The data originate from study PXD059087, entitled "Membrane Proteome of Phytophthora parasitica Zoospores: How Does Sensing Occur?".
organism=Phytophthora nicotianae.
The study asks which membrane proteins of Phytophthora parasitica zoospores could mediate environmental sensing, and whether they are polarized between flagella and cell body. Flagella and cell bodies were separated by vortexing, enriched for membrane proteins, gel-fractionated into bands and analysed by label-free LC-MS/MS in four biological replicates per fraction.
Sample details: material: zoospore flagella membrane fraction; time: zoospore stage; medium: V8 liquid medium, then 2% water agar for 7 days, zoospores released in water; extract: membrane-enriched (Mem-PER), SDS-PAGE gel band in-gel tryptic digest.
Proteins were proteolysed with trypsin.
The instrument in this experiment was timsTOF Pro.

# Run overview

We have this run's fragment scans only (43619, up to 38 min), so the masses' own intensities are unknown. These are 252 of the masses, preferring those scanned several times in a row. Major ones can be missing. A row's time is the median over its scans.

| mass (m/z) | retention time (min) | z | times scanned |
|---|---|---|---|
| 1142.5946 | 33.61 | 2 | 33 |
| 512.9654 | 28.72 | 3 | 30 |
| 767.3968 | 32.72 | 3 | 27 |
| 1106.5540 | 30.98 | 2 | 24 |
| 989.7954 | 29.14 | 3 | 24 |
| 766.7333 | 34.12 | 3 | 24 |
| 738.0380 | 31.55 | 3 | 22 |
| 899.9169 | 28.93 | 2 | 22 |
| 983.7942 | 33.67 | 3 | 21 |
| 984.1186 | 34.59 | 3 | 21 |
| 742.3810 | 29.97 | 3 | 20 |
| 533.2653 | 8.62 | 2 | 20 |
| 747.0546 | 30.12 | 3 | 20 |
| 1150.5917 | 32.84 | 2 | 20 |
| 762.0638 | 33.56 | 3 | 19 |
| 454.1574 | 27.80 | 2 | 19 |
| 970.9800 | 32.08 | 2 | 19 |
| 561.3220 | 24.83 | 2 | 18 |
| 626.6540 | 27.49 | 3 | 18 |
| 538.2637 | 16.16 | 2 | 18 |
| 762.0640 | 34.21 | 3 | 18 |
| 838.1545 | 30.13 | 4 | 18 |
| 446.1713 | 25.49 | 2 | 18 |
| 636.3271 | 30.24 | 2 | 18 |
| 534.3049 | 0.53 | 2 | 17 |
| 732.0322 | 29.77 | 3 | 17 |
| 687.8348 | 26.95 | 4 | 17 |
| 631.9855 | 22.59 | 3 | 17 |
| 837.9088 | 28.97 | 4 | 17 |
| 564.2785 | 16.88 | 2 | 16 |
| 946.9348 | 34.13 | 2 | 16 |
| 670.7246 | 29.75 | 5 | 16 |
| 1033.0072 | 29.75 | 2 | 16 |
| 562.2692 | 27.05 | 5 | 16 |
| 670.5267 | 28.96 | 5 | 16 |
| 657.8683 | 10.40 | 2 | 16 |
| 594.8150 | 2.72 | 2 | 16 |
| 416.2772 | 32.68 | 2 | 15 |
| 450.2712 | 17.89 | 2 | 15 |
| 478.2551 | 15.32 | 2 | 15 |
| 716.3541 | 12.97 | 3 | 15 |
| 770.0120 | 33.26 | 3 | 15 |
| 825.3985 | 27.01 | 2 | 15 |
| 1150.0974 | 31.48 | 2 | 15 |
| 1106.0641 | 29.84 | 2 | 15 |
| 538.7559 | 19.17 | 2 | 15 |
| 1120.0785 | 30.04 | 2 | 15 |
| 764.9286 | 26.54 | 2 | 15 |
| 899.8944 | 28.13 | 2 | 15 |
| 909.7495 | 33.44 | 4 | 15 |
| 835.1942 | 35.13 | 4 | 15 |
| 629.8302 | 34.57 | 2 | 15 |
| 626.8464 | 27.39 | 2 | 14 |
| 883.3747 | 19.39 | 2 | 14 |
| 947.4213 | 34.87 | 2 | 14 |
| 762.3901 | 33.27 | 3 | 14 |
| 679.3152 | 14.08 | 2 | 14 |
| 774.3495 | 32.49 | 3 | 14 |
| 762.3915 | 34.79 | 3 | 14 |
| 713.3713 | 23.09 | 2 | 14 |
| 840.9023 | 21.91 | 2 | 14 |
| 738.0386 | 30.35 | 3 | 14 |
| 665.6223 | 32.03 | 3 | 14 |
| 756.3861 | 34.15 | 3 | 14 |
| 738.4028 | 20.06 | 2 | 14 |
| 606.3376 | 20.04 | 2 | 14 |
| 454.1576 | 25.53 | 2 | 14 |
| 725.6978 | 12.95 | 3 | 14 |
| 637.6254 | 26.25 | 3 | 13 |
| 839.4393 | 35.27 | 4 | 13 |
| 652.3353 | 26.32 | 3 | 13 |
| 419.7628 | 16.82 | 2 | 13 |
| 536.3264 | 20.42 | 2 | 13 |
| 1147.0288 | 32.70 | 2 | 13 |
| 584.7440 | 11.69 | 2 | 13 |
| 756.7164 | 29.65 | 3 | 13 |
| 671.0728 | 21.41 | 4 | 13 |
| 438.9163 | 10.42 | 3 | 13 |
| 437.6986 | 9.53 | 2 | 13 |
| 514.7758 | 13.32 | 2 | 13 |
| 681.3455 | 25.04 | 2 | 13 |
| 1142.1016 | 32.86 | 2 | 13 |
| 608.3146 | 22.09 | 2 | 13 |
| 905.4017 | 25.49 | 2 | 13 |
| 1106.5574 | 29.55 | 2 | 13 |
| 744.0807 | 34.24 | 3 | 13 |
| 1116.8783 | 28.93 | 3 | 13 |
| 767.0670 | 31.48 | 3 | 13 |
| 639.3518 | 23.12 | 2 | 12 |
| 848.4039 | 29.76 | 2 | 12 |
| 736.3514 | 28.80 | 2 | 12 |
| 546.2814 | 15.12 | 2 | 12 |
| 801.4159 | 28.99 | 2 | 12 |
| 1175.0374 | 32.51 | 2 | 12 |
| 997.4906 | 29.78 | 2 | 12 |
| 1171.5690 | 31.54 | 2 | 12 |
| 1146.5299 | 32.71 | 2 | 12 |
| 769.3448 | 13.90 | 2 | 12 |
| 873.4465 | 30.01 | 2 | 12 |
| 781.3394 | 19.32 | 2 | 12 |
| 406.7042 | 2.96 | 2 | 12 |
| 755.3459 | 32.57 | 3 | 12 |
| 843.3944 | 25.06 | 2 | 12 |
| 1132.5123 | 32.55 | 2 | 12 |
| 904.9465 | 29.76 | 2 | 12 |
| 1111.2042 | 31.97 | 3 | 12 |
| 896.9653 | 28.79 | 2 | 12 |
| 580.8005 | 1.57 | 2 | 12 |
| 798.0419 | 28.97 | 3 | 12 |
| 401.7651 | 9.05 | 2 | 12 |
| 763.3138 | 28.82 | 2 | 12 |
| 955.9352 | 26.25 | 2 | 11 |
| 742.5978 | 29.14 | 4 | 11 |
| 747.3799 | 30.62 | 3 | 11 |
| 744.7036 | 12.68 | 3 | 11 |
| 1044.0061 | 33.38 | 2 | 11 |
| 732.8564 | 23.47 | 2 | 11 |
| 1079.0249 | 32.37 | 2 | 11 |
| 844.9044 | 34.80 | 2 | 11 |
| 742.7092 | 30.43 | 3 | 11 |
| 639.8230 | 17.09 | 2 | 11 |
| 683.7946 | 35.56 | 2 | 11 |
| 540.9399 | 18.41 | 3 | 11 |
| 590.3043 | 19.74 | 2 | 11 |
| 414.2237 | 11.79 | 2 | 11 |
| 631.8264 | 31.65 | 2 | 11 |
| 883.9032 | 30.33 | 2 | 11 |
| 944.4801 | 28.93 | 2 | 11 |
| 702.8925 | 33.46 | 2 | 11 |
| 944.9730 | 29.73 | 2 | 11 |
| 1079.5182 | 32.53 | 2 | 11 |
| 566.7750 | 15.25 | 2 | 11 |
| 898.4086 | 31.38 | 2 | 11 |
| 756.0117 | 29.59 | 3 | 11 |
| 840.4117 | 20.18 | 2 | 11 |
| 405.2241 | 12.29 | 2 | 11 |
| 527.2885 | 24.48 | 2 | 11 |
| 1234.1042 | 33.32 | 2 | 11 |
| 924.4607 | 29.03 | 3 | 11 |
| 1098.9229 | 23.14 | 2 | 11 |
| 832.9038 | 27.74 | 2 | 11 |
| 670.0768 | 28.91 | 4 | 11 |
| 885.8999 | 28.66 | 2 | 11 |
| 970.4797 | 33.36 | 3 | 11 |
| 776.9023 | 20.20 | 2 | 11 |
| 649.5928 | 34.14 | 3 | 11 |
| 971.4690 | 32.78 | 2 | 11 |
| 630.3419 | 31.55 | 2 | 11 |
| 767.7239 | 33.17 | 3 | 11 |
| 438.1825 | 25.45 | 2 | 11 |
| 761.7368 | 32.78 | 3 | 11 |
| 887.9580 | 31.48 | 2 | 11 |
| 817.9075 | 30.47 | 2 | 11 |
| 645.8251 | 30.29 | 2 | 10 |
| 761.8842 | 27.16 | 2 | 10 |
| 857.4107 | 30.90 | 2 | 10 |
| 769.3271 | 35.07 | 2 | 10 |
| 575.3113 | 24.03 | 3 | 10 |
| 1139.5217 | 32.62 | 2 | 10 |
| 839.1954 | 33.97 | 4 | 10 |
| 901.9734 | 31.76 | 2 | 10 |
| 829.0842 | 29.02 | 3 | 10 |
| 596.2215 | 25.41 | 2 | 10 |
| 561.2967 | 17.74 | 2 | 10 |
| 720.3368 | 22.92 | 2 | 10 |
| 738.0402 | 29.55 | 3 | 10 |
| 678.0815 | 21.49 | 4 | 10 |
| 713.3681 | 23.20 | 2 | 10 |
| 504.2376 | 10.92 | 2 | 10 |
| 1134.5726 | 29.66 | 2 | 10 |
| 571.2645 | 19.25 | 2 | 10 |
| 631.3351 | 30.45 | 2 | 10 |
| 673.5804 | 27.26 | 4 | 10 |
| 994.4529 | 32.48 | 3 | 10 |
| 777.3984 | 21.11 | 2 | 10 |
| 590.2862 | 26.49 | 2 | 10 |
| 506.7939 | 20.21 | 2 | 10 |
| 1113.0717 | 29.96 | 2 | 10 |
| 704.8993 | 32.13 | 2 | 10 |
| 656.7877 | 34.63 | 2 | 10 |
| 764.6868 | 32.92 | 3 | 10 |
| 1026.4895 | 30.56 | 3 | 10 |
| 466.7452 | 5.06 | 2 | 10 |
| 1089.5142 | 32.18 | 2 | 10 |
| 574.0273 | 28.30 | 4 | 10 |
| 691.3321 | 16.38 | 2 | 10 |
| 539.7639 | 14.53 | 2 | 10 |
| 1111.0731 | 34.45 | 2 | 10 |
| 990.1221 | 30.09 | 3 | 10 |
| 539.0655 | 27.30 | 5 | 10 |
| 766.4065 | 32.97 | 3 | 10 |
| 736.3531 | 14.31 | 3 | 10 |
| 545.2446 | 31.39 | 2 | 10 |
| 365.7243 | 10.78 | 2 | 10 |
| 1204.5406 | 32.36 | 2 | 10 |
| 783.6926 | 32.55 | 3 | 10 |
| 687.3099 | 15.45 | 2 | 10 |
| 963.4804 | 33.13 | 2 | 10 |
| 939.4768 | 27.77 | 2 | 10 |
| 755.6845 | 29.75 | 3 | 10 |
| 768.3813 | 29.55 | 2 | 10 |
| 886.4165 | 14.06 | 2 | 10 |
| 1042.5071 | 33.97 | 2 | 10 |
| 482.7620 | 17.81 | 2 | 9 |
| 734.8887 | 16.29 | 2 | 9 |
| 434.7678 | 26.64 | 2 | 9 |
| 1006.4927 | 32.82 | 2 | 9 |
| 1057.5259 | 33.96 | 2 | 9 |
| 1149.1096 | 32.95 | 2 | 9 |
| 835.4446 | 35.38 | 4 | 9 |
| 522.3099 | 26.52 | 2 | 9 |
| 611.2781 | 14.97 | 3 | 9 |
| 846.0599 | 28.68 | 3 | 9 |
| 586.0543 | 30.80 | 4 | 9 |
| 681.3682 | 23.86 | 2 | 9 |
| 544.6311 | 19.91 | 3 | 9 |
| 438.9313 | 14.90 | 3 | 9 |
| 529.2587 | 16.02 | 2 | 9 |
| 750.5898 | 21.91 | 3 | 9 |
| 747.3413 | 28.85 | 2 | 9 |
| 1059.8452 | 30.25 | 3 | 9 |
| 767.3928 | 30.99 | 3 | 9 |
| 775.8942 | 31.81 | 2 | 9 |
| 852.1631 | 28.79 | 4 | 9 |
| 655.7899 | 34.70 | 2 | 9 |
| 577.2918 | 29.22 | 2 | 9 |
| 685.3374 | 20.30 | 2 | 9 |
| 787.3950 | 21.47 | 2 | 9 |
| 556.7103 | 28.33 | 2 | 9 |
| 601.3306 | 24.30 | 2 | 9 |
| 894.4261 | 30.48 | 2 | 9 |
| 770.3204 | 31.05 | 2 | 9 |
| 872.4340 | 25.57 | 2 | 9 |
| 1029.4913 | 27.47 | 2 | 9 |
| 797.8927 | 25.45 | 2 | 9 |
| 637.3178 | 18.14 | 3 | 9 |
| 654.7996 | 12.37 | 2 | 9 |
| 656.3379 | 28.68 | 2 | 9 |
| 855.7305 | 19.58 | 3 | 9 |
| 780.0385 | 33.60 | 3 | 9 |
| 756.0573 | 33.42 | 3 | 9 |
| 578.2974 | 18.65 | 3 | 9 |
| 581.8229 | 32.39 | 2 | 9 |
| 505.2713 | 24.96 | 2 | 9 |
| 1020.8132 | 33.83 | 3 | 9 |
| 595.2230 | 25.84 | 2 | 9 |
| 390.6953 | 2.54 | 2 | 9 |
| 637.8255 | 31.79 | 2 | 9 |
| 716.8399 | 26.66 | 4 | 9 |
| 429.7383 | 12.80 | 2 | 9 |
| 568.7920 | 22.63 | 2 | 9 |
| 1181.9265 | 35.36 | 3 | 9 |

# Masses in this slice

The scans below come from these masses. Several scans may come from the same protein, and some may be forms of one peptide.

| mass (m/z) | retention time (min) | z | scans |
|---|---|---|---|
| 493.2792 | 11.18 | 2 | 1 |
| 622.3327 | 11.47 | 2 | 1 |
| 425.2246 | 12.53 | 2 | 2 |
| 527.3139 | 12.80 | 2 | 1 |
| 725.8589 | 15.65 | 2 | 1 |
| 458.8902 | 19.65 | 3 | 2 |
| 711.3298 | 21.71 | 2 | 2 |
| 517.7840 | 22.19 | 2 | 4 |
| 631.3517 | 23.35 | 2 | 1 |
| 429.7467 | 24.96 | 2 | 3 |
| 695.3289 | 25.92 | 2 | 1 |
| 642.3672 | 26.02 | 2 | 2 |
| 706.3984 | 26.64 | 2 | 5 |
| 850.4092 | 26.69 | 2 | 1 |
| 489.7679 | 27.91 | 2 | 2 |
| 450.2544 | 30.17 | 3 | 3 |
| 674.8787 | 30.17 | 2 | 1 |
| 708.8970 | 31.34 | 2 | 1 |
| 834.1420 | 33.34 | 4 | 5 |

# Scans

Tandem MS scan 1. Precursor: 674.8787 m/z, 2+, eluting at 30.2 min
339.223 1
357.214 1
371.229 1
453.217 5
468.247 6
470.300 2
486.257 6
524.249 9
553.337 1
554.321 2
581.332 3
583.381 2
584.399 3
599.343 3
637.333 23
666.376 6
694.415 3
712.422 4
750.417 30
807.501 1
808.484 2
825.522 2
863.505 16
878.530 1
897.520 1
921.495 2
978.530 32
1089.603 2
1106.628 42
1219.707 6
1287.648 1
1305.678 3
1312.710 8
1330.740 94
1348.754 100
Fragment ions: 453.22 (y3+ +YDR) | 524.25 (y4+ +A) | 637.33 (y5+ +L) | 750.42 (y6+ +L) | 863.51 (y7+ +I) | 978.53 (y8+ +D) | 1106.63 (y9+ +K) | 1219.71 (y10+ +I) | 371.23 (b3+ +EIK) | 486.26 (b4+ +D) | 599.34 (b5+ +I) | 712.42 (b6+ +L) | 825.52 (b7+ +L) | 1089.60 (y9-NH3+) | 468.25 (b4-H2O+) | 581.33 (b5-H2O+) | 694.42 (b6-H2O+) | 807.50 (b7-H2O+) | 808.48 (b7-NH3+) | 878.53 (b8-H2O+) | 666.38 (parent-NH3++) | 1348.75 (parent+) | 357.21 (int(IKD)) | 470.30 (int(IKDI))
Ranking:
- EIKDILLAYDR (confidence 99%)
From: 40S ribosomal protein S16 (L917_10242, W2L176)

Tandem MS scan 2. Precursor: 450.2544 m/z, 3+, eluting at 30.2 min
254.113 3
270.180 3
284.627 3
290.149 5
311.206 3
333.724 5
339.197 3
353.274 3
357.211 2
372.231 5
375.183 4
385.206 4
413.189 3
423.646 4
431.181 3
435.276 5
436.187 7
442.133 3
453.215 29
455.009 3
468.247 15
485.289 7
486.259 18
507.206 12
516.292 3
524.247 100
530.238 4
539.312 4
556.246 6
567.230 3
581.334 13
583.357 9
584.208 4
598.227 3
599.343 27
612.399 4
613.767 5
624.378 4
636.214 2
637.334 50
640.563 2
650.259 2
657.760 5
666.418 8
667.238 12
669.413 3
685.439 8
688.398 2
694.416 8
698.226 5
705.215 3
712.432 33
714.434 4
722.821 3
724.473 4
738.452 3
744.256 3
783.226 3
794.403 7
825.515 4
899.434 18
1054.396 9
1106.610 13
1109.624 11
Same neutral mass as scan 1, in a different charge state and at about the same time. The peaks in common include scan 1's b4+, b5+, b6+, b7+, y3+, y4+, y5+ and y9+.
Fragment ions: 290.15 (y2+ +DR) | 453.22 (y3+ +Y) | 524.25 (y4+ +A) | 637.33 (y5+ +L) | 1106.61 (y9+) | 486.26 (b4+) | 599.34 (b5+ +I) | 712.43 (b6+ +L) | 825.52 (b7+ +L) | 436.19 (y3-NH3+) | 254.11 (y4-NH3++) | 468.25 (b4-H2O+) | 581.33 (b5-H2O+) | 694.42 (b6-H2O+)
Ranking:
- EIKDILLAYDR (confidence 99%)
From: 40S ribosomal protein S16 (L917_10242, W2L176)

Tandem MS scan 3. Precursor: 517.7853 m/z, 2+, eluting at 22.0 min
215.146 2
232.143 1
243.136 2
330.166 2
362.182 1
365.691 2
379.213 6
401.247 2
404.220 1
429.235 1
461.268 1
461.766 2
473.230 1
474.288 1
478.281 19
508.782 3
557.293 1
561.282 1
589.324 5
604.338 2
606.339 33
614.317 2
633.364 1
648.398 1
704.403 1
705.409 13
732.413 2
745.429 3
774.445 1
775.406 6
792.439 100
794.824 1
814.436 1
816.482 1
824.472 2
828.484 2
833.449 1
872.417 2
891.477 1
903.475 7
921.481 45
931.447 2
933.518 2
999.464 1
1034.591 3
Fragment ions: 232.14 (y2+ +GR) | 379.21 (y3+ +F) | 478.28 (y4+ +V) | 606.34 (y5+ +Q) | 705.41 (y6+ +V) | 792.44 (y7+ +S) | 921.48 (y8+ +E) | 243.14 (b2+ +IE) | 330.17 (b3+ +S) | 429.24 (b4+ +V) | 557.29 (b5+ +Q) | 362.18 (y3-NH3+) | 589.32 (y5-NH3+) | 774.45 (y7-H2O+) | 775.41 (y7-NH3+) | 903.48 (y8-H2O+) | 508.78 (parent-H2O++)
Ranking:
- IESVQVFGR (confidence 99%)
From: 40S ribosomal protein S16 (L917_10242, W2L176)

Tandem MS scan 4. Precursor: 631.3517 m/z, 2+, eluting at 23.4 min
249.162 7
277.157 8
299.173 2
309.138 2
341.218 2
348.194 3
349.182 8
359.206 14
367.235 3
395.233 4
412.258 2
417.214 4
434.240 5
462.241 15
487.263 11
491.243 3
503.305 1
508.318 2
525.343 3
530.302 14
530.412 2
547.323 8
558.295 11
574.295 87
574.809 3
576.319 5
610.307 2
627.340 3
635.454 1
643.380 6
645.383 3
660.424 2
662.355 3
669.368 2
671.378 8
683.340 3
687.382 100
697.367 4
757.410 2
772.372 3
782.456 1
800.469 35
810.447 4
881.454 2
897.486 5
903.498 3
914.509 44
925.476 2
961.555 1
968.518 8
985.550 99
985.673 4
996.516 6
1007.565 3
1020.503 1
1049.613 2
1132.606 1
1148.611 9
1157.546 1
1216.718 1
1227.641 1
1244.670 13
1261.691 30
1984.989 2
Fragment ions: 359.21 (y3+ +PSR) | 487.26 (y4+ +Q) | 574.30 (y5+ +S) | 687.38 (y6+ +I) | 800.47 (y7+ +L) | 914.51 (y8+ +N) | 985.55 (y9+ +A) | 1148.61 (y10+ +Y) | 574.81 (y10++) | 277.16 (b2+ +LY) | 348.19 (b3+ +A) | 462.24 (b4+ +N) | 903.50 (b8+) | 669.37 (y6-H2O+) | 782.46 (y7-H2O+) | 897.49 (y8-NH3+) | 968.52 (y9-NH3+) | 558.30 (b5-NH3+) | 671.38 (b6-NH3+) | 249.16 (a2+) | 434.24 (a4+) | 1261.69 (parent+) | 299.17 (int(ANL)) | 341.22 (int(NLI)) | 412.26 (int(ANLI))
Ranking:
- LYANLISQPSR (confidence 99%)
From: Glutathione S-transferase T1 (AM587_10017559, A0A0W8D6I5)

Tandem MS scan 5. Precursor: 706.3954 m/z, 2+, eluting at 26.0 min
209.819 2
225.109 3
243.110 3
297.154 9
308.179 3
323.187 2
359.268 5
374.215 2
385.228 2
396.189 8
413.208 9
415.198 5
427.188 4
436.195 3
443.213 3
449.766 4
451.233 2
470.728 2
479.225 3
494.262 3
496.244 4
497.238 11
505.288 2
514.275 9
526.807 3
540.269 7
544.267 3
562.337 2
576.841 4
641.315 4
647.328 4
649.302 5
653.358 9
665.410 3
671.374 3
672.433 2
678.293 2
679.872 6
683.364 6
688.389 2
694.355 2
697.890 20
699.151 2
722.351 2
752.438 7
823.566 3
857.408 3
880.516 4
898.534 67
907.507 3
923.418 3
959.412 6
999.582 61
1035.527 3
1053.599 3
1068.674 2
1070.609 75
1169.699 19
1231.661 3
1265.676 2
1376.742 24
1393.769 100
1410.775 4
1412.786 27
Fragment ions: 359.27 (y3+ +LVK) | 672.43 (y6+ +EAI) | 898.53 (y8+ +PE) | 449.77 (y8++) | 999.58 (y9+ +T) | 1070.61 (y10+ +A) | 1169.70 (y11+ +V) | 243.11 (b2+ +QN) | 413.21 (b4+ +VA) | 514.28 (b5+ +T) | 1265.68 (b12+) | 880.52 (y8-H2O+) | 1053.60 (y10-NH3+) | 526.81 (y10-H2O++) | 576.84 (y11-NH3++) | 396.19 (b4-NH3+) | 496.24 (b5-H2O+) | 497.24 (b5-NH3+) | 722.35 (b7-H2O+) | 923.42 (b9-NH3+) | 1035.53 (b10-H2O+) | 697.89 (parent-NH3++) | 427.19 (int(PEEA)) | 443.21 (int(EEAI)) | 540.27 (int(PEEAI)) | 653.36 (int(PEEAIL))
Ranking:
- QNVATPEEAILVK (confidence 99%)
From: Glutathione S-transferase T1 (AM587_10017559, A0A0W8D6I5)

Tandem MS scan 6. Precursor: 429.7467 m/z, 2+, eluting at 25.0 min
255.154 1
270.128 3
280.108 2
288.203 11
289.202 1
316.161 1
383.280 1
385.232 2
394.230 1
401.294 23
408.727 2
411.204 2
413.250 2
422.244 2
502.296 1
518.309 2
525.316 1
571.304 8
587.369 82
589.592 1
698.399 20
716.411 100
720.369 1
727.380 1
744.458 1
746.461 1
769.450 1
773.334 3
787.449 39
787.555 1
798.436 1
Fragment ions: 288.20 (y2+ +LR) | 401.29 (y3+ +I) | 587.37 (y4+ +W) | 716.41 (y5+ +E) | 787.45 (y6+ +A) | 394.23 (y6++) | 383.28 (y3-H2O+) | 698.40 (y5-H2O+) | 769.45 (y6-H2O+)
Ranking:
- AAEWILR (confidence 99%)
From: Glutathione S-transferase T1 (AM587_10017559, A0A0W8D6I5)

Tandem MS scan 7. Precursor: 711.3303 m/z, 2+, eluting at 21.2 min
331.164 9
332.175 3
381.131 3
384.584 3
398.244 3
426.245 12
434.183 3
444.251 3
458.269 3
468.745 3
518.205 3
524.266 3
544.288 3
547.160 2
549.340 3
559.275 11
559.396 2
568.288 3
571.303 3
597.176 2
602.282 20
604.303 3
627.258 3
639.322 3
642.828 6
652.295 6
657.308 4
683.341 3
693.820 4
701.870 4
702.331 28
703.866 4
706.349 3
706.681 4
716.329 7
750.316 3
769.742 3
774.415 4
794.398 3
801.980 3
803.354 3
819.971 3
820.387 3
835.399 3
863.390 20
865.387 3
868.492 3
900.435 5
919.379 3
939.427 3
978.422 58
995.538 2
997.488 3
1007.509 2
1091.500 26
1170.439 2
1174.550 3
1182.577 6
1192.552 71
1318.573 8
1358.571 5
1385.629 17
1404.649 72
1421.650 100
Fragment ions: 434.18 (y4+) | 602.28 (y6+ +PA) | 716.33 (y7+ +N) | 863.39 (y8+ +F) | 978.42 (y9+ +D) | 1091.50 (y10+ +I) | 1192.55 (y11+ +T) | 331.16 (b3+ +TQT) | 444.25 (b4+ +I) | 559.28 (b5+ +D) | 706.35 (b6+ +F) | 820.39 (b7+ +N) | 1174.55 (y11-H2O+) | 652.30 (y12-NH3++) | 426.25 (b4-H2O+) | 803.35 (b7-NH3+) | 702.33 (parent-H2O++)
Ranking:
- TQTIDFNPADGDK (confidence 99%)
From: Renalase (AM587_10013462, A0A0W8BQ57)

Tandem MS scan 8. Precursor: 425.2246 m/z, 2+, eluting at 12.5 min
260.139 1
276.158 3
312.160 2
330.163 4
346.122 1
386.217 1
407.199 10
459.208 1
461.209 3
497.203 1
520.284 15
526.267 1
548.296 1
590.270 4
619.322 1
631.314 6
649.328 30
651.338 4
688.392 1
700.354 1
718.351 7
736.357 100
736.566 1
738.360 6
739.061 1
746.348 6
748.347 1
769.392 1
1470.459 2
Fragment ions: 276.16 (y2+ +EK) | 407.20 (y3+ +M) | 520.28 (y4+ +L) | 649.33 (y5+ +E) | 736.36 (y6+ +S) | 631.31 (y5-H2O+) | 718.35 (y6-H2O+) | 312.16 (b3-H2O+) | 461.21 (int(SELM))
Ranking:
- LSELMEK (confidence 99%)
From: Glutathione S-transferase T1 (AM587_10017559, A0A0W8D6I5)

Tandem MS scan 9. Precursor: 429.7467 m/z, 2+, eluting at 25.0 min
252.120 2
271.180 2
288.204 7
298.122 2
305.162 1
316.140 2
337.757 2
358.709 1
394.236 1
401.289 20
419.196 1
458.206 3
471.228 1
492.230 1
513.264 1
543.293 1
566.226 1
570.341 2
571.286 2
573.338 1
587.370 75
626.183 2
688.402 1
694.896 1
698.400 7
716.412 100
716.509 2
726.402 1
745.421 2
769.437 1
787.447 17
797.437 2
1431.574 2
The same precursor as scan 6 and at about the same time. The peaks in common include that scan's y2+, y3+, y4+, y5+ and y6+.
Fragment ions: 288.20 (y2+ +LR) | 401.29 (y3+ +I) | 587.37 (y4+ +W) | 716.41 (y5+ +E) | 358.71 (y5++) | 787.45 (y6+ +A) | 458.21 (b4+) | 571.29 (b5+ +I) | 271.18 (y2-NH3+) | 570.34 (y4-NH3+) | 698.40 (y5-H2O+) | 769.44 (y6-H2O+) | 543.29 (a5+)
Ranking:
- AAEWILR (confidence 99%)
From: Glutathione S-transferase T1 (AM587_10017559, A0A0W8D6I5)

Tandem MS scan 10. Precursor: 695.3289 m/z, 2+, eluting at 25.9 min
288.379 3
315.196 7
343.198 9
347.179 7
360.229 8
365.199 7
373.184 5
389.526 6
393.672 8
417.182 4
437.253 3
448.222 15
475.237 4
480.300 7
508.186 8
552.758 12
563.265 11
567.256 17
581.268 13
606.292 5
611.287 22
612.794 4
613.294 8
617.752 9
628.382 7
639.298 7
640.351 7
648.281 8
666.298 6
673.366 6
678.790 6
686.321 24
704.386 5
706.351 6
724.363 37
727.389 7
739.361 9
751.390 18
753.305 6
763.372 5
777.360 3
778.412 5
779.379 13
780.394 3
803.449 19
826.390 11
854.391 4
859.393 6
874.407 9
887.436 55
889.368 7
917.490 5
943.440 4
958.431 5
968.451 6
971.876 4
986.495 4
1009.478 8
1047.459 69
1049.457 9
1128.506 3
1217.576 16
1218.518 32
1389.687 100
Fragment ions: 448.22 (y4+) | 611.29 (y5+ +Y) | 724.36 (y6+ +L) | 887.44 (y7+ +Y) | 1047.46 (y8+ +C(cam)) | 1217.58 (y10+ +GL) | 343.20 (b4+) | 666.30 (b6+ +C(cam)Y) | 779.38 (b7+ +L) | 1128.51 (b10+ +YAD) | 706.35 (y6-H2O+) | 648.28 (b6-H2O+) | 751.39 (a7+) | 686.32 (parent-H2O++)
Ranking:
- ATGLC(cam)YLYADSR (confidence 99%)
From: Uncharacterized protein (L914_09417, W2NAE0)

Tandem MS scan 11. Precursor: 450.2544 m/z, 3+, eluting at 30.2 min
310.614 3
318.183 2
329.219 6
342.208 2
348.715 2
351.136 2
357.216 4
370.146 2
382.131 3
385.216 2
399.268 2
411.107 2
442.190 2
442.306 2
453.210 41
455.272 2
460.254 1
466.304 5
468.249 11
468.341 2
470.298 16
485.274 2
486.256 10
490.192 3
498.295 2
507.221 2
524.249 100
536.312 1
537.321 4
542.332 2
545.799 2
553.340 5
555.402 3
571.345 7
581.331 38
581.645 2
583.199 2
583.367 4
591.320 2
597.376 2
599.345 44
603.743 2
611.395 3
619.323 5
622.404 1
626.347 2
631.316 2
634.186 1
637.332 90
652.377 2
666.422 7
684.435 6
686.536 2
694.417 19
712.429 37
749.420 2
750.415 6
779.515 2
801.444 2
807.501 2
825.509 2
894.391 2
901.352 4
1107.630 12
Same precursor as scan 2 and at about the same time. Shared peaks include scan 2's b4+, b5+, b6+, b7+, y3+, y4+ and y5+.
Fragment ions: 453.21 (y3+ +YDR) | 524.25 (y4+ +A) | 637.33 (y5+ +L) | 750.42 (y6+ +L) | 486.26 (b4+) | 599.35 (b5+ +I) | 712.43 (b6+ +L) | 825.51 (b7+ +L) | 507.22 (y4-NH3+) | 619.32 (y5-H2O+) | 468.25 (b4-H2O+) | 581.33 (b5-H2O+) | 694.42 (b6-H2O+) | 807.50 (b7-H2O+) | 571.35 (a5+) | 684.44 (a6+) | 357.22 (int(IKD)) | 470.30 (int(IKDI))
Ranking:
- EIKDILLAYDR (confidence 99%)
From: 40S ribosomal protein S16 (L917_10242, W2L176)

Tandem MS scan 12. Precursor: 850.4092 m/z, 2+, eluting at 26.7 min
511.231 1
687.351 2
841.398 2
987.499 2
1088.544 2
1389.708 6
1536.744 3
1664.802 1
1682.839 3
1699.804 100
Fragment ions: 987.50 (y7+) | 1088.54 (y8+ +T) | 1536.74 (y12+) | 841.40 (parent-H2O++) | 1699.80 (parent+)
Ranking:
- YFEATTHYLTYYK (confidence 90%)
From: Renalase (AM587_10013462, A0A0W8BQ57)

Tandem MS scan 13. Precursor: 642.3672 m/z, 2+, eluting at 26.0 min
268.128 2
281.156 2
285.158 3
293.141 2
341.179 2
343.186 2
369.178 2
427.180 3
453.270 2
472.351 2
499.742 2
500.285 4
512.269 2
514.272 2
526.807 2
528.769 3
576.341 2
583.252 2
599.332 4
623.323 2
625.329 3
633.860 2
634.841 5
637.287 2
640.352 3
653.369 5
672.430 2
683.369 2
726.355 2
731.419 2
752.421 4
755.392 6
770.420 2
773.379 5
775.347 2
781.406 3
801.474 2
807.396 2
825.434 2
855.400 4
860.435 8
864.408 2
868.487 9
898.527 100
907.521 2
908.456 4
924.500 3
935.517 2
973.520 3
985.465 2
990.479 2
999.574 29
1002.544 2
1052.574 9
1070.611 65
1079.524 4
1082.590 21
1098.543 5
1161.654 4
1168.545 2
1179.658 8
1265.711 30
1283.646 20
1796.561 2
Relative to scan 5, the neutral mass is about 128.06 Da lighter. The peaks in common include that scan's y6+, y8+, y9+ and y10+. Shifted by that mass: scan 5's b4+ to 285.16 (b3+ here).
Fragment ions: 472.35 (y4+) | 672.43 (y6+ +EA) | 801.47 (y7+ +E) | 898.53 (y8+ +P) | 999.57 (y9+ +T) | 1070.61 (y10+ +A) | 285.16 (b3+ +NVA) | 526.81 (y10-H2O++) | 576.34 (y11-H2O++) | 268.13 (b3-NH3+) | 369.18 (b4-NH3+) | 427.18 (int(PEEA))
Ranking:
- NVATPEEAILVK (confidence 99%)
From: Glutathione S-transferase T1 (AM587_10017559, A0A0W8D6I5)

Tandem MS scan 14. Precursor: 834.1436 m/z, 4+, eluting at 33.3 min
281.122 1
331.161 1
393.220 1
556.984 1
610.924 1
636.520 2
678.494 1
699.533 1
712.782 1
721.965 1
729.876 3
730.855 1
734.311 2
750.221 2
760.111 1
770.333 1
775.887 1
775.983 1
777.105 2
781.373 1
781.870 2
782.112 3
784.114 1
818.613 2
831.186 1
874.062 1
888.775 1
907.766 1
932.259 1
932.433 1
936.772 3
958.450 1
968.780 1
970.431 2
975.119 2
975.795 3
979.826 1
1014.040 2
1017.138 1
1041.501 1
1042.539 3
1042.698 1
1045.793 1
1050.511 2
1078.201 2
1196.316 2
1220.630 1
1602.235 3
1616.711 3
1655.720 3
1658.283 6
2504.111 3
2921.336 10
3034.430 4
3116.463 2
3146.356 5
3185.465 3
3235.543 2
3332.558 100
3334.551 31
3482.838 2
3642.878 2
Fragment ions: none made
Ranking: no peptide assigned

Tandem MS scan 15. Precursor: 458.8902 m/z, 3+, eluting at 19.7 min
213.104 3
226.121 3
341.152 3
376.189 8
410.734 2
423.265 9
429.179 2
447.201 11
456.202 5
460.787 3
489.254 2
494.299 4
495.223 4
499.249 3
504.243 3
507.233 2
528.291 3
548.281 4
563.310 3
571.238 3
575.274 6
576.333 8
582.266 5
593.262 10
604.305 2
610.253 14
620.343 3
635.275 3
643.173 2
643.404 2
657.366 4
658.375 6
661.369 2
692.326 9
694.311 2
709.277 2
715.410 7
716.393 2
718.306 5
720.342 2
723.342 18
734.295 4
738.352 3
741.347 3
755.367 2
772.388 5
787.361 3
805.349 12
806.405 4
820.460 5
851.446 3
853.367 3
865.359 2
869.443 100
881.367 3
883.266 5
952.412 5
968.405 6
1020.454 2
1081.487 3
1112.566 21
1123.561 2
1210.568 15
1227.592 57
Fragment ions: 423.27 (y3+ +YLK) | 494.30 (y4+ +A) | 657.37 (y5+ +Y) | 772.39 (y6+ +D) | 869.44 (y7+ +P) | 1112.57 (y9+ +DK) | 1227.59 (y10+ +D) | 718.31 (b6+) | 881.37 (b7+ +Y) | 952.41 (b8+ +A) | 755.37 (y6-NH3+) | 1210.57 (y10-NH3+) | 504.24 (int(KPDY)) | 610.25 (int(PDYAY)) | 723.34 (int(PDYAYL))
Ranking:
- FDDKPDYAYLK (confidence 99%)
From: Casein kinase I (L916_07487, W2J5A9)

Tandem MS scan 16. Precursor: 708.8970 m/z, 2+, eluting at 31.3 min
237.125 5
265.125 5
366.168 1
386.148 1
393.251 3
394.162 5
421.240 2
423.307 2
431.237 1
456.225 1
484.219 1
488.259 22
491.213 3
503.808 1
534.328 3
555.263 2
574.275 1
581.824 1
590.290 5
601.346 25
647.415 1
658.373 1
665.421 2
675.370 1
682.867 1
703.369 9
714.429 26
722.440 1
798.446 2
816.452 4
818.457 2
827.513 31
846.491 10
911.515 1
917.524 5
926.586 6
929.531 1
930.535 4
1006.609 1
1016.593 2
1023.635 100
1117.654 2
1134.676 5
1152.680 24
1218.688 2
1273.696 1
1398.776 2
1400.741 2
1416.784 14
Fragment ions: 431.24 (y3+ +QQR) | 488.26 (y4+ +G) | 601.35 (y5+ +L) | 714.43 (y6+ +L) | 827.51 (y7+ +L) | 926.59 (y8+ +V) | 1023.64 (y9+ +P) | 1152.68 (y10+ +E) | 658.37 (y11++ +Y) | 394.16 (b3+ +TYE) | 491.21 (b4+ +P) | 590.29 (b5+ +V) | 703.37 (b6+ +L) | 816.45 (b7+ +L) | 929.53 (b8+ +L) | 1006.61 (y9-NH3+) | 503.81 (y9-NH3++) | 1134.68 (y10-H2O+) | 798.45 (b7-H2O+) | 237.13 (a2+) | 366.17 (a3+) | 675.37 (a6+) | 1416.78 (parent+)
Ranking:
- TYEPVLLLGQQR (confidence 99%)
From: 40S ribosomal protein S16 (L917_10242, W2L176)

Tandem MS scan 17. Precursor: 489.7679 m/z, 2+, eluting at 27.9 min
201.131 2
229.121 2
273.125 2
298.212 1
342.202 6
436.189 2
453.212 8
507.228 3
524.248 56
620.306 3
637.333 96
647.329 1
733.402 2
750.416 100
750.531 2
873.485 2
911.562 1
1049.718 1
Against scan 2, this peptide measures about 370.22 Da lighter. The peaks in common include that scan's y3+, y4+ and y5+. Moved by the same mass: scan 2's b5+ to 229.12 (b2+ here).
Fragment ions: 453.21 (y3+ +YDR) | 524.25 (y4+ +A) | 637.33 (y5+ +L) | 750.42 (y6+ +L) | 229.12 (b2+ +DI) | 342.20 (b3+ +L) | 436.19 (y3-NH3+) | 507.23 (y4-NH3+) | 620.31 (y5-NH3+) | 298.21 (int(LLA))
Ranking:
- DILLAYDR (confidence 99%)
From: 40S ribosomal protein S16 (L917_10242, W2L176)

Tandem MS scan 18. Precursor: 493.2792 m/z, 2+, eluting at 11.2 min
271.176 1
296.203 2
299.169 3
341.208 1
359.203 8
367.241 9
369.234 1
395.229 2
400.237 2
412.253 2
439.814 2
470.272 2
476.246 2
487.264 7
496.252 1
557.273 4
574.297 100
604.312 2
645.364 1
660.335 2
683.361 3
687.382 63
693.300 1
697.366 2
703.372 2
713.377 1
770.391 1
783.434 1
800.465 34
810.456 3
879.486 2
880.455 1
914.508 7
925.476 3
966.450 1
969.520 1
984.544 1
Compared with scan 4, the neutral mass is about 276.15 Da lighter. Shared peaks include that scan's y3+, y4+, y5+, y6+, y7+ and y8+.
Fragment ions: 359.20 (y3+ +PSR) | 487.26 (y4+ +Q) | 574.30 (y5+ +S) | 687.38 (y6+ +I) | 800.47 (y7+ +L) | 914.51 (y8+ +N) | 299.17 (b3+ +ANL) | 412.25 (b4+ +I) | 557.27 (y5-NH3+) | 783.43 (y7-NH3+) | 395.23 (b4-NH3+) | 271.18 (a3+)
Ranking:
- ANLISQPSR (confidence 99%)
From: Glutathione S-transferase T1 (AM587_10017559, A0A0W8D6I5)

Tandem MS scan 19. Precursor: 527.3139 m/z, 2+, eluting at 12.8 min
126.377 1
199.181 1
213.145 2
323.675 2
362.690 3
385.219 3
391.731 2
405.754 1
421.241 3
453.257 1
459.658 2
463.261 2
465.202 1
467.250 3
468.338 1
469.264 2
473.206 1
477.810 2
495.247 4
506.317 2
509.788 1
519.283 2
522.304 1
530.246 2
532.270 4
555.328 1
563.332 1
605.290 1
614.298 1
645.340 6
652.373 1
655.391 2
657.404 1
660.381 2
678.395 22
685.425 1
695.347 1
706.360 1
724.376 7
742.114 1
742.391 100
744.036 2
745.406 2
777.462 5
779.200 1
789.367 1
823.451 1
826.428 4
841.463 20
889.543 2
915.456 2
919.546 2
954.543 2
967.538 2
Fragment ions: 385.22 (y3+ +HTK) | 645.34 (y5+ +LM(ox)) | 742.39 (y6+ +P) | 841.46 (y7+ +V) | 954.54 (y8+ +L) | 678.40 (y6-CH4SO+) | 724.38 (y6-H2O+) | 362.69 (y6-H2O++) | 777.46 (y7-CH4SO+) | 823.45 (y7-H2O+) | 469.26 (y8-NH3++)
Ranking:
- VLVPLM(ox)HTK (confidence 80%)
- VLVPIM(ox)HTK (confidence 20%)
The sequence fits with Ile and with Leu.
From: Glutathione S-transferase T1 (AM587_10017559, A0A0W8D6I5)

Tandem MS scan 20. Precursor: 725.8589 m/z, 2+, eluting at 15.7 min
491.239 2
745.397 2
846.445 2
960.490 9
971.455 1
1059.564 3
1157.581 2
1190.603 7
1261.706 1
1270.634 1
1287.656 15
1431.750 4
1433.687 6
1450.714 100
Fragment ions: 745.40 (y6+) | 846.45 (y7+ +T) | 960.49 (y8+ +N) | 1059.56 (y9+ +V) | 1190.60 (y10+ +M) | 1287.66 (y11+ +P) | 491.24 (b4+) | 1270.63 (y11-NH3+) | 1450.71 (parent+)
Ranking:
- YPMVNTNQQVTR (confidence 99%)
From: Renalase (AM587_10013462, A0A0W8BQ57)

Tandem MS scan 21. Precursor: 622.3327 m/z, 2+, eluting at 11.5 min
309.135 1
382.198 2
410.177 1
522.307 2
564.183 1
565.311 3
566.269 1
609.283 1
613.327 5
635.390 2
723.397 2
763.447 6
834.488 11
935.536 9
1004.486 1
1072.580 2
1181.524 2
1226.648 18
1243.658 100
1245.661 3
Fragment ions: 522.31 (y4+) | 635.39 (y5+ +I) | 763.45 (y6+ +Q) | 834.49 (y7+ +A) | 935.54 (y8+ +T) | 1072.58 (y9+ +H) | 565.31 (y10++ +G) | 309.14 (b4+) | 410.18 (b5+ +T) | 609.28 (b7+ +AQ) | 613.33 (parent-H2O++) | 1243.66 (parent+)
Ranking:
- GGGHTAQIYAIR (confidence 99%)
From: 40S ribosomal protein S16 (L917_10242, W2L176)

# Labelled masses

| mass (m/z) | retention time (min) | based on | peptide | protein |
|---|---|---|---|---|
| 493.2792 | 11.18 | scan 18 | ANLISQPSR | Glutathione S-transferase T1 (A0A0W8D6I5) |
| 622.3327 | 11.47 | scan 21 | GGGHTAQIYAIR | 40S ribosomal protein S16 (W2L176) |
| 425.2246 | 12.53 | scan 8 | LSELMEK | Glutathione S-transferase T1 (A0A0W8D6I5) |
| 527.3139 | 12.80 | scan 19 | VLVPLM(ox)HTK (I or L uncertain) | Glutathione S-transferase T1 (A0A0W8D6I5) |
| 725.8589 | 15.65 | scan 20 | YPMVNTNQQVTR | Renalase (A0A0W8BQ57) |
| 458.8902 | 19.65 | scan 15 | FDDKPDYAYLK | Casein kinase I (W2J5A9) |
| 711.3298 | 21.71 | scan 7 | TQTIDFNPADGDK | Renalase (A0A0W8BQ57) |
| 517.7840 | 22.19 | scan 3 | IESVQVFGR | 40S ribosomal protein S16 (W2L176) |
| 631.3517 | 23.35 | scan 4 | LYANLISQPSR | Glutathione S-transferase T1 (A0A0W8D6I5) |
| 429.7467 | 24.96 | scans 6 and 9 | AAEWILR | Glutathione S-transferase T1 (A0A0W8D6I5) |
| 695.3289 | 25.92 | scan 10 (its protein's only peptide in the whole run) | ATGLC(cam)YLYADSR | Uncharacterized protein (W2NAE0) (rests on one peptide) |
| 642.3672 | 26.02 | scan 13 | NVATPEEAILVK | Glutathione S-transferase T1 (A0A0W8D6I5) |
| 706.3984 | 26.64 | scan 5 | QNVATPEEAILVK | Glutathione S-transferase T1 (A0A0W8D6I5) |
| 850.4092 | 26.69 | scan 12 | YFEATTHYLTYYK | Renalase (A0A0W8BQ57) |
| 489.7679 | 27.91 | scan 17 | DILLAYDR | 40S ribosomal protein S16 (W2L176) |
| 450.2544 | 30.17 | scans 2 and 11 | EIKDILLAYDR | 40S ribosomal protein S16 (W2L176) |
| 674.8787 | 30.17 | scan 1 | EIKDILLAYDR | 40S ribosomal protein S16 (W2L176) |
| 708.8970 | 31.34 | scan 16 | TYEPVLLLGQQR | 40S ribosomal protein S16 (W2L176) |
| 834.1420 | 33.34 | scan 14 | unassigned | - |

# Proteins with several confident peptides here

- Scans 1, 2, 3, 11, 16, 17 and 21: 5 peptides of 40S ribosomal protein S16 (L917_10242, W2L176). These scans cover residues 24-32, 68-79, 91-102 and 124-134 of its 163 residues.
- Scans 4, 5, 6, 8, 9, 13, 18 and 19: 7 peptides of Glutathione S-transferase T1 (AM587_10017559, A0A0W8D6I5). These scans cover residues 5-22, 112-133 and 142-148 of its 465 residues.
- Scans 7, 12 and 20: 3 peptides of Renalase (AM587_10013462, A0A0W8BQ57). These scans cover residues 366-378, 394-406 and 553-564 of its 593 residues.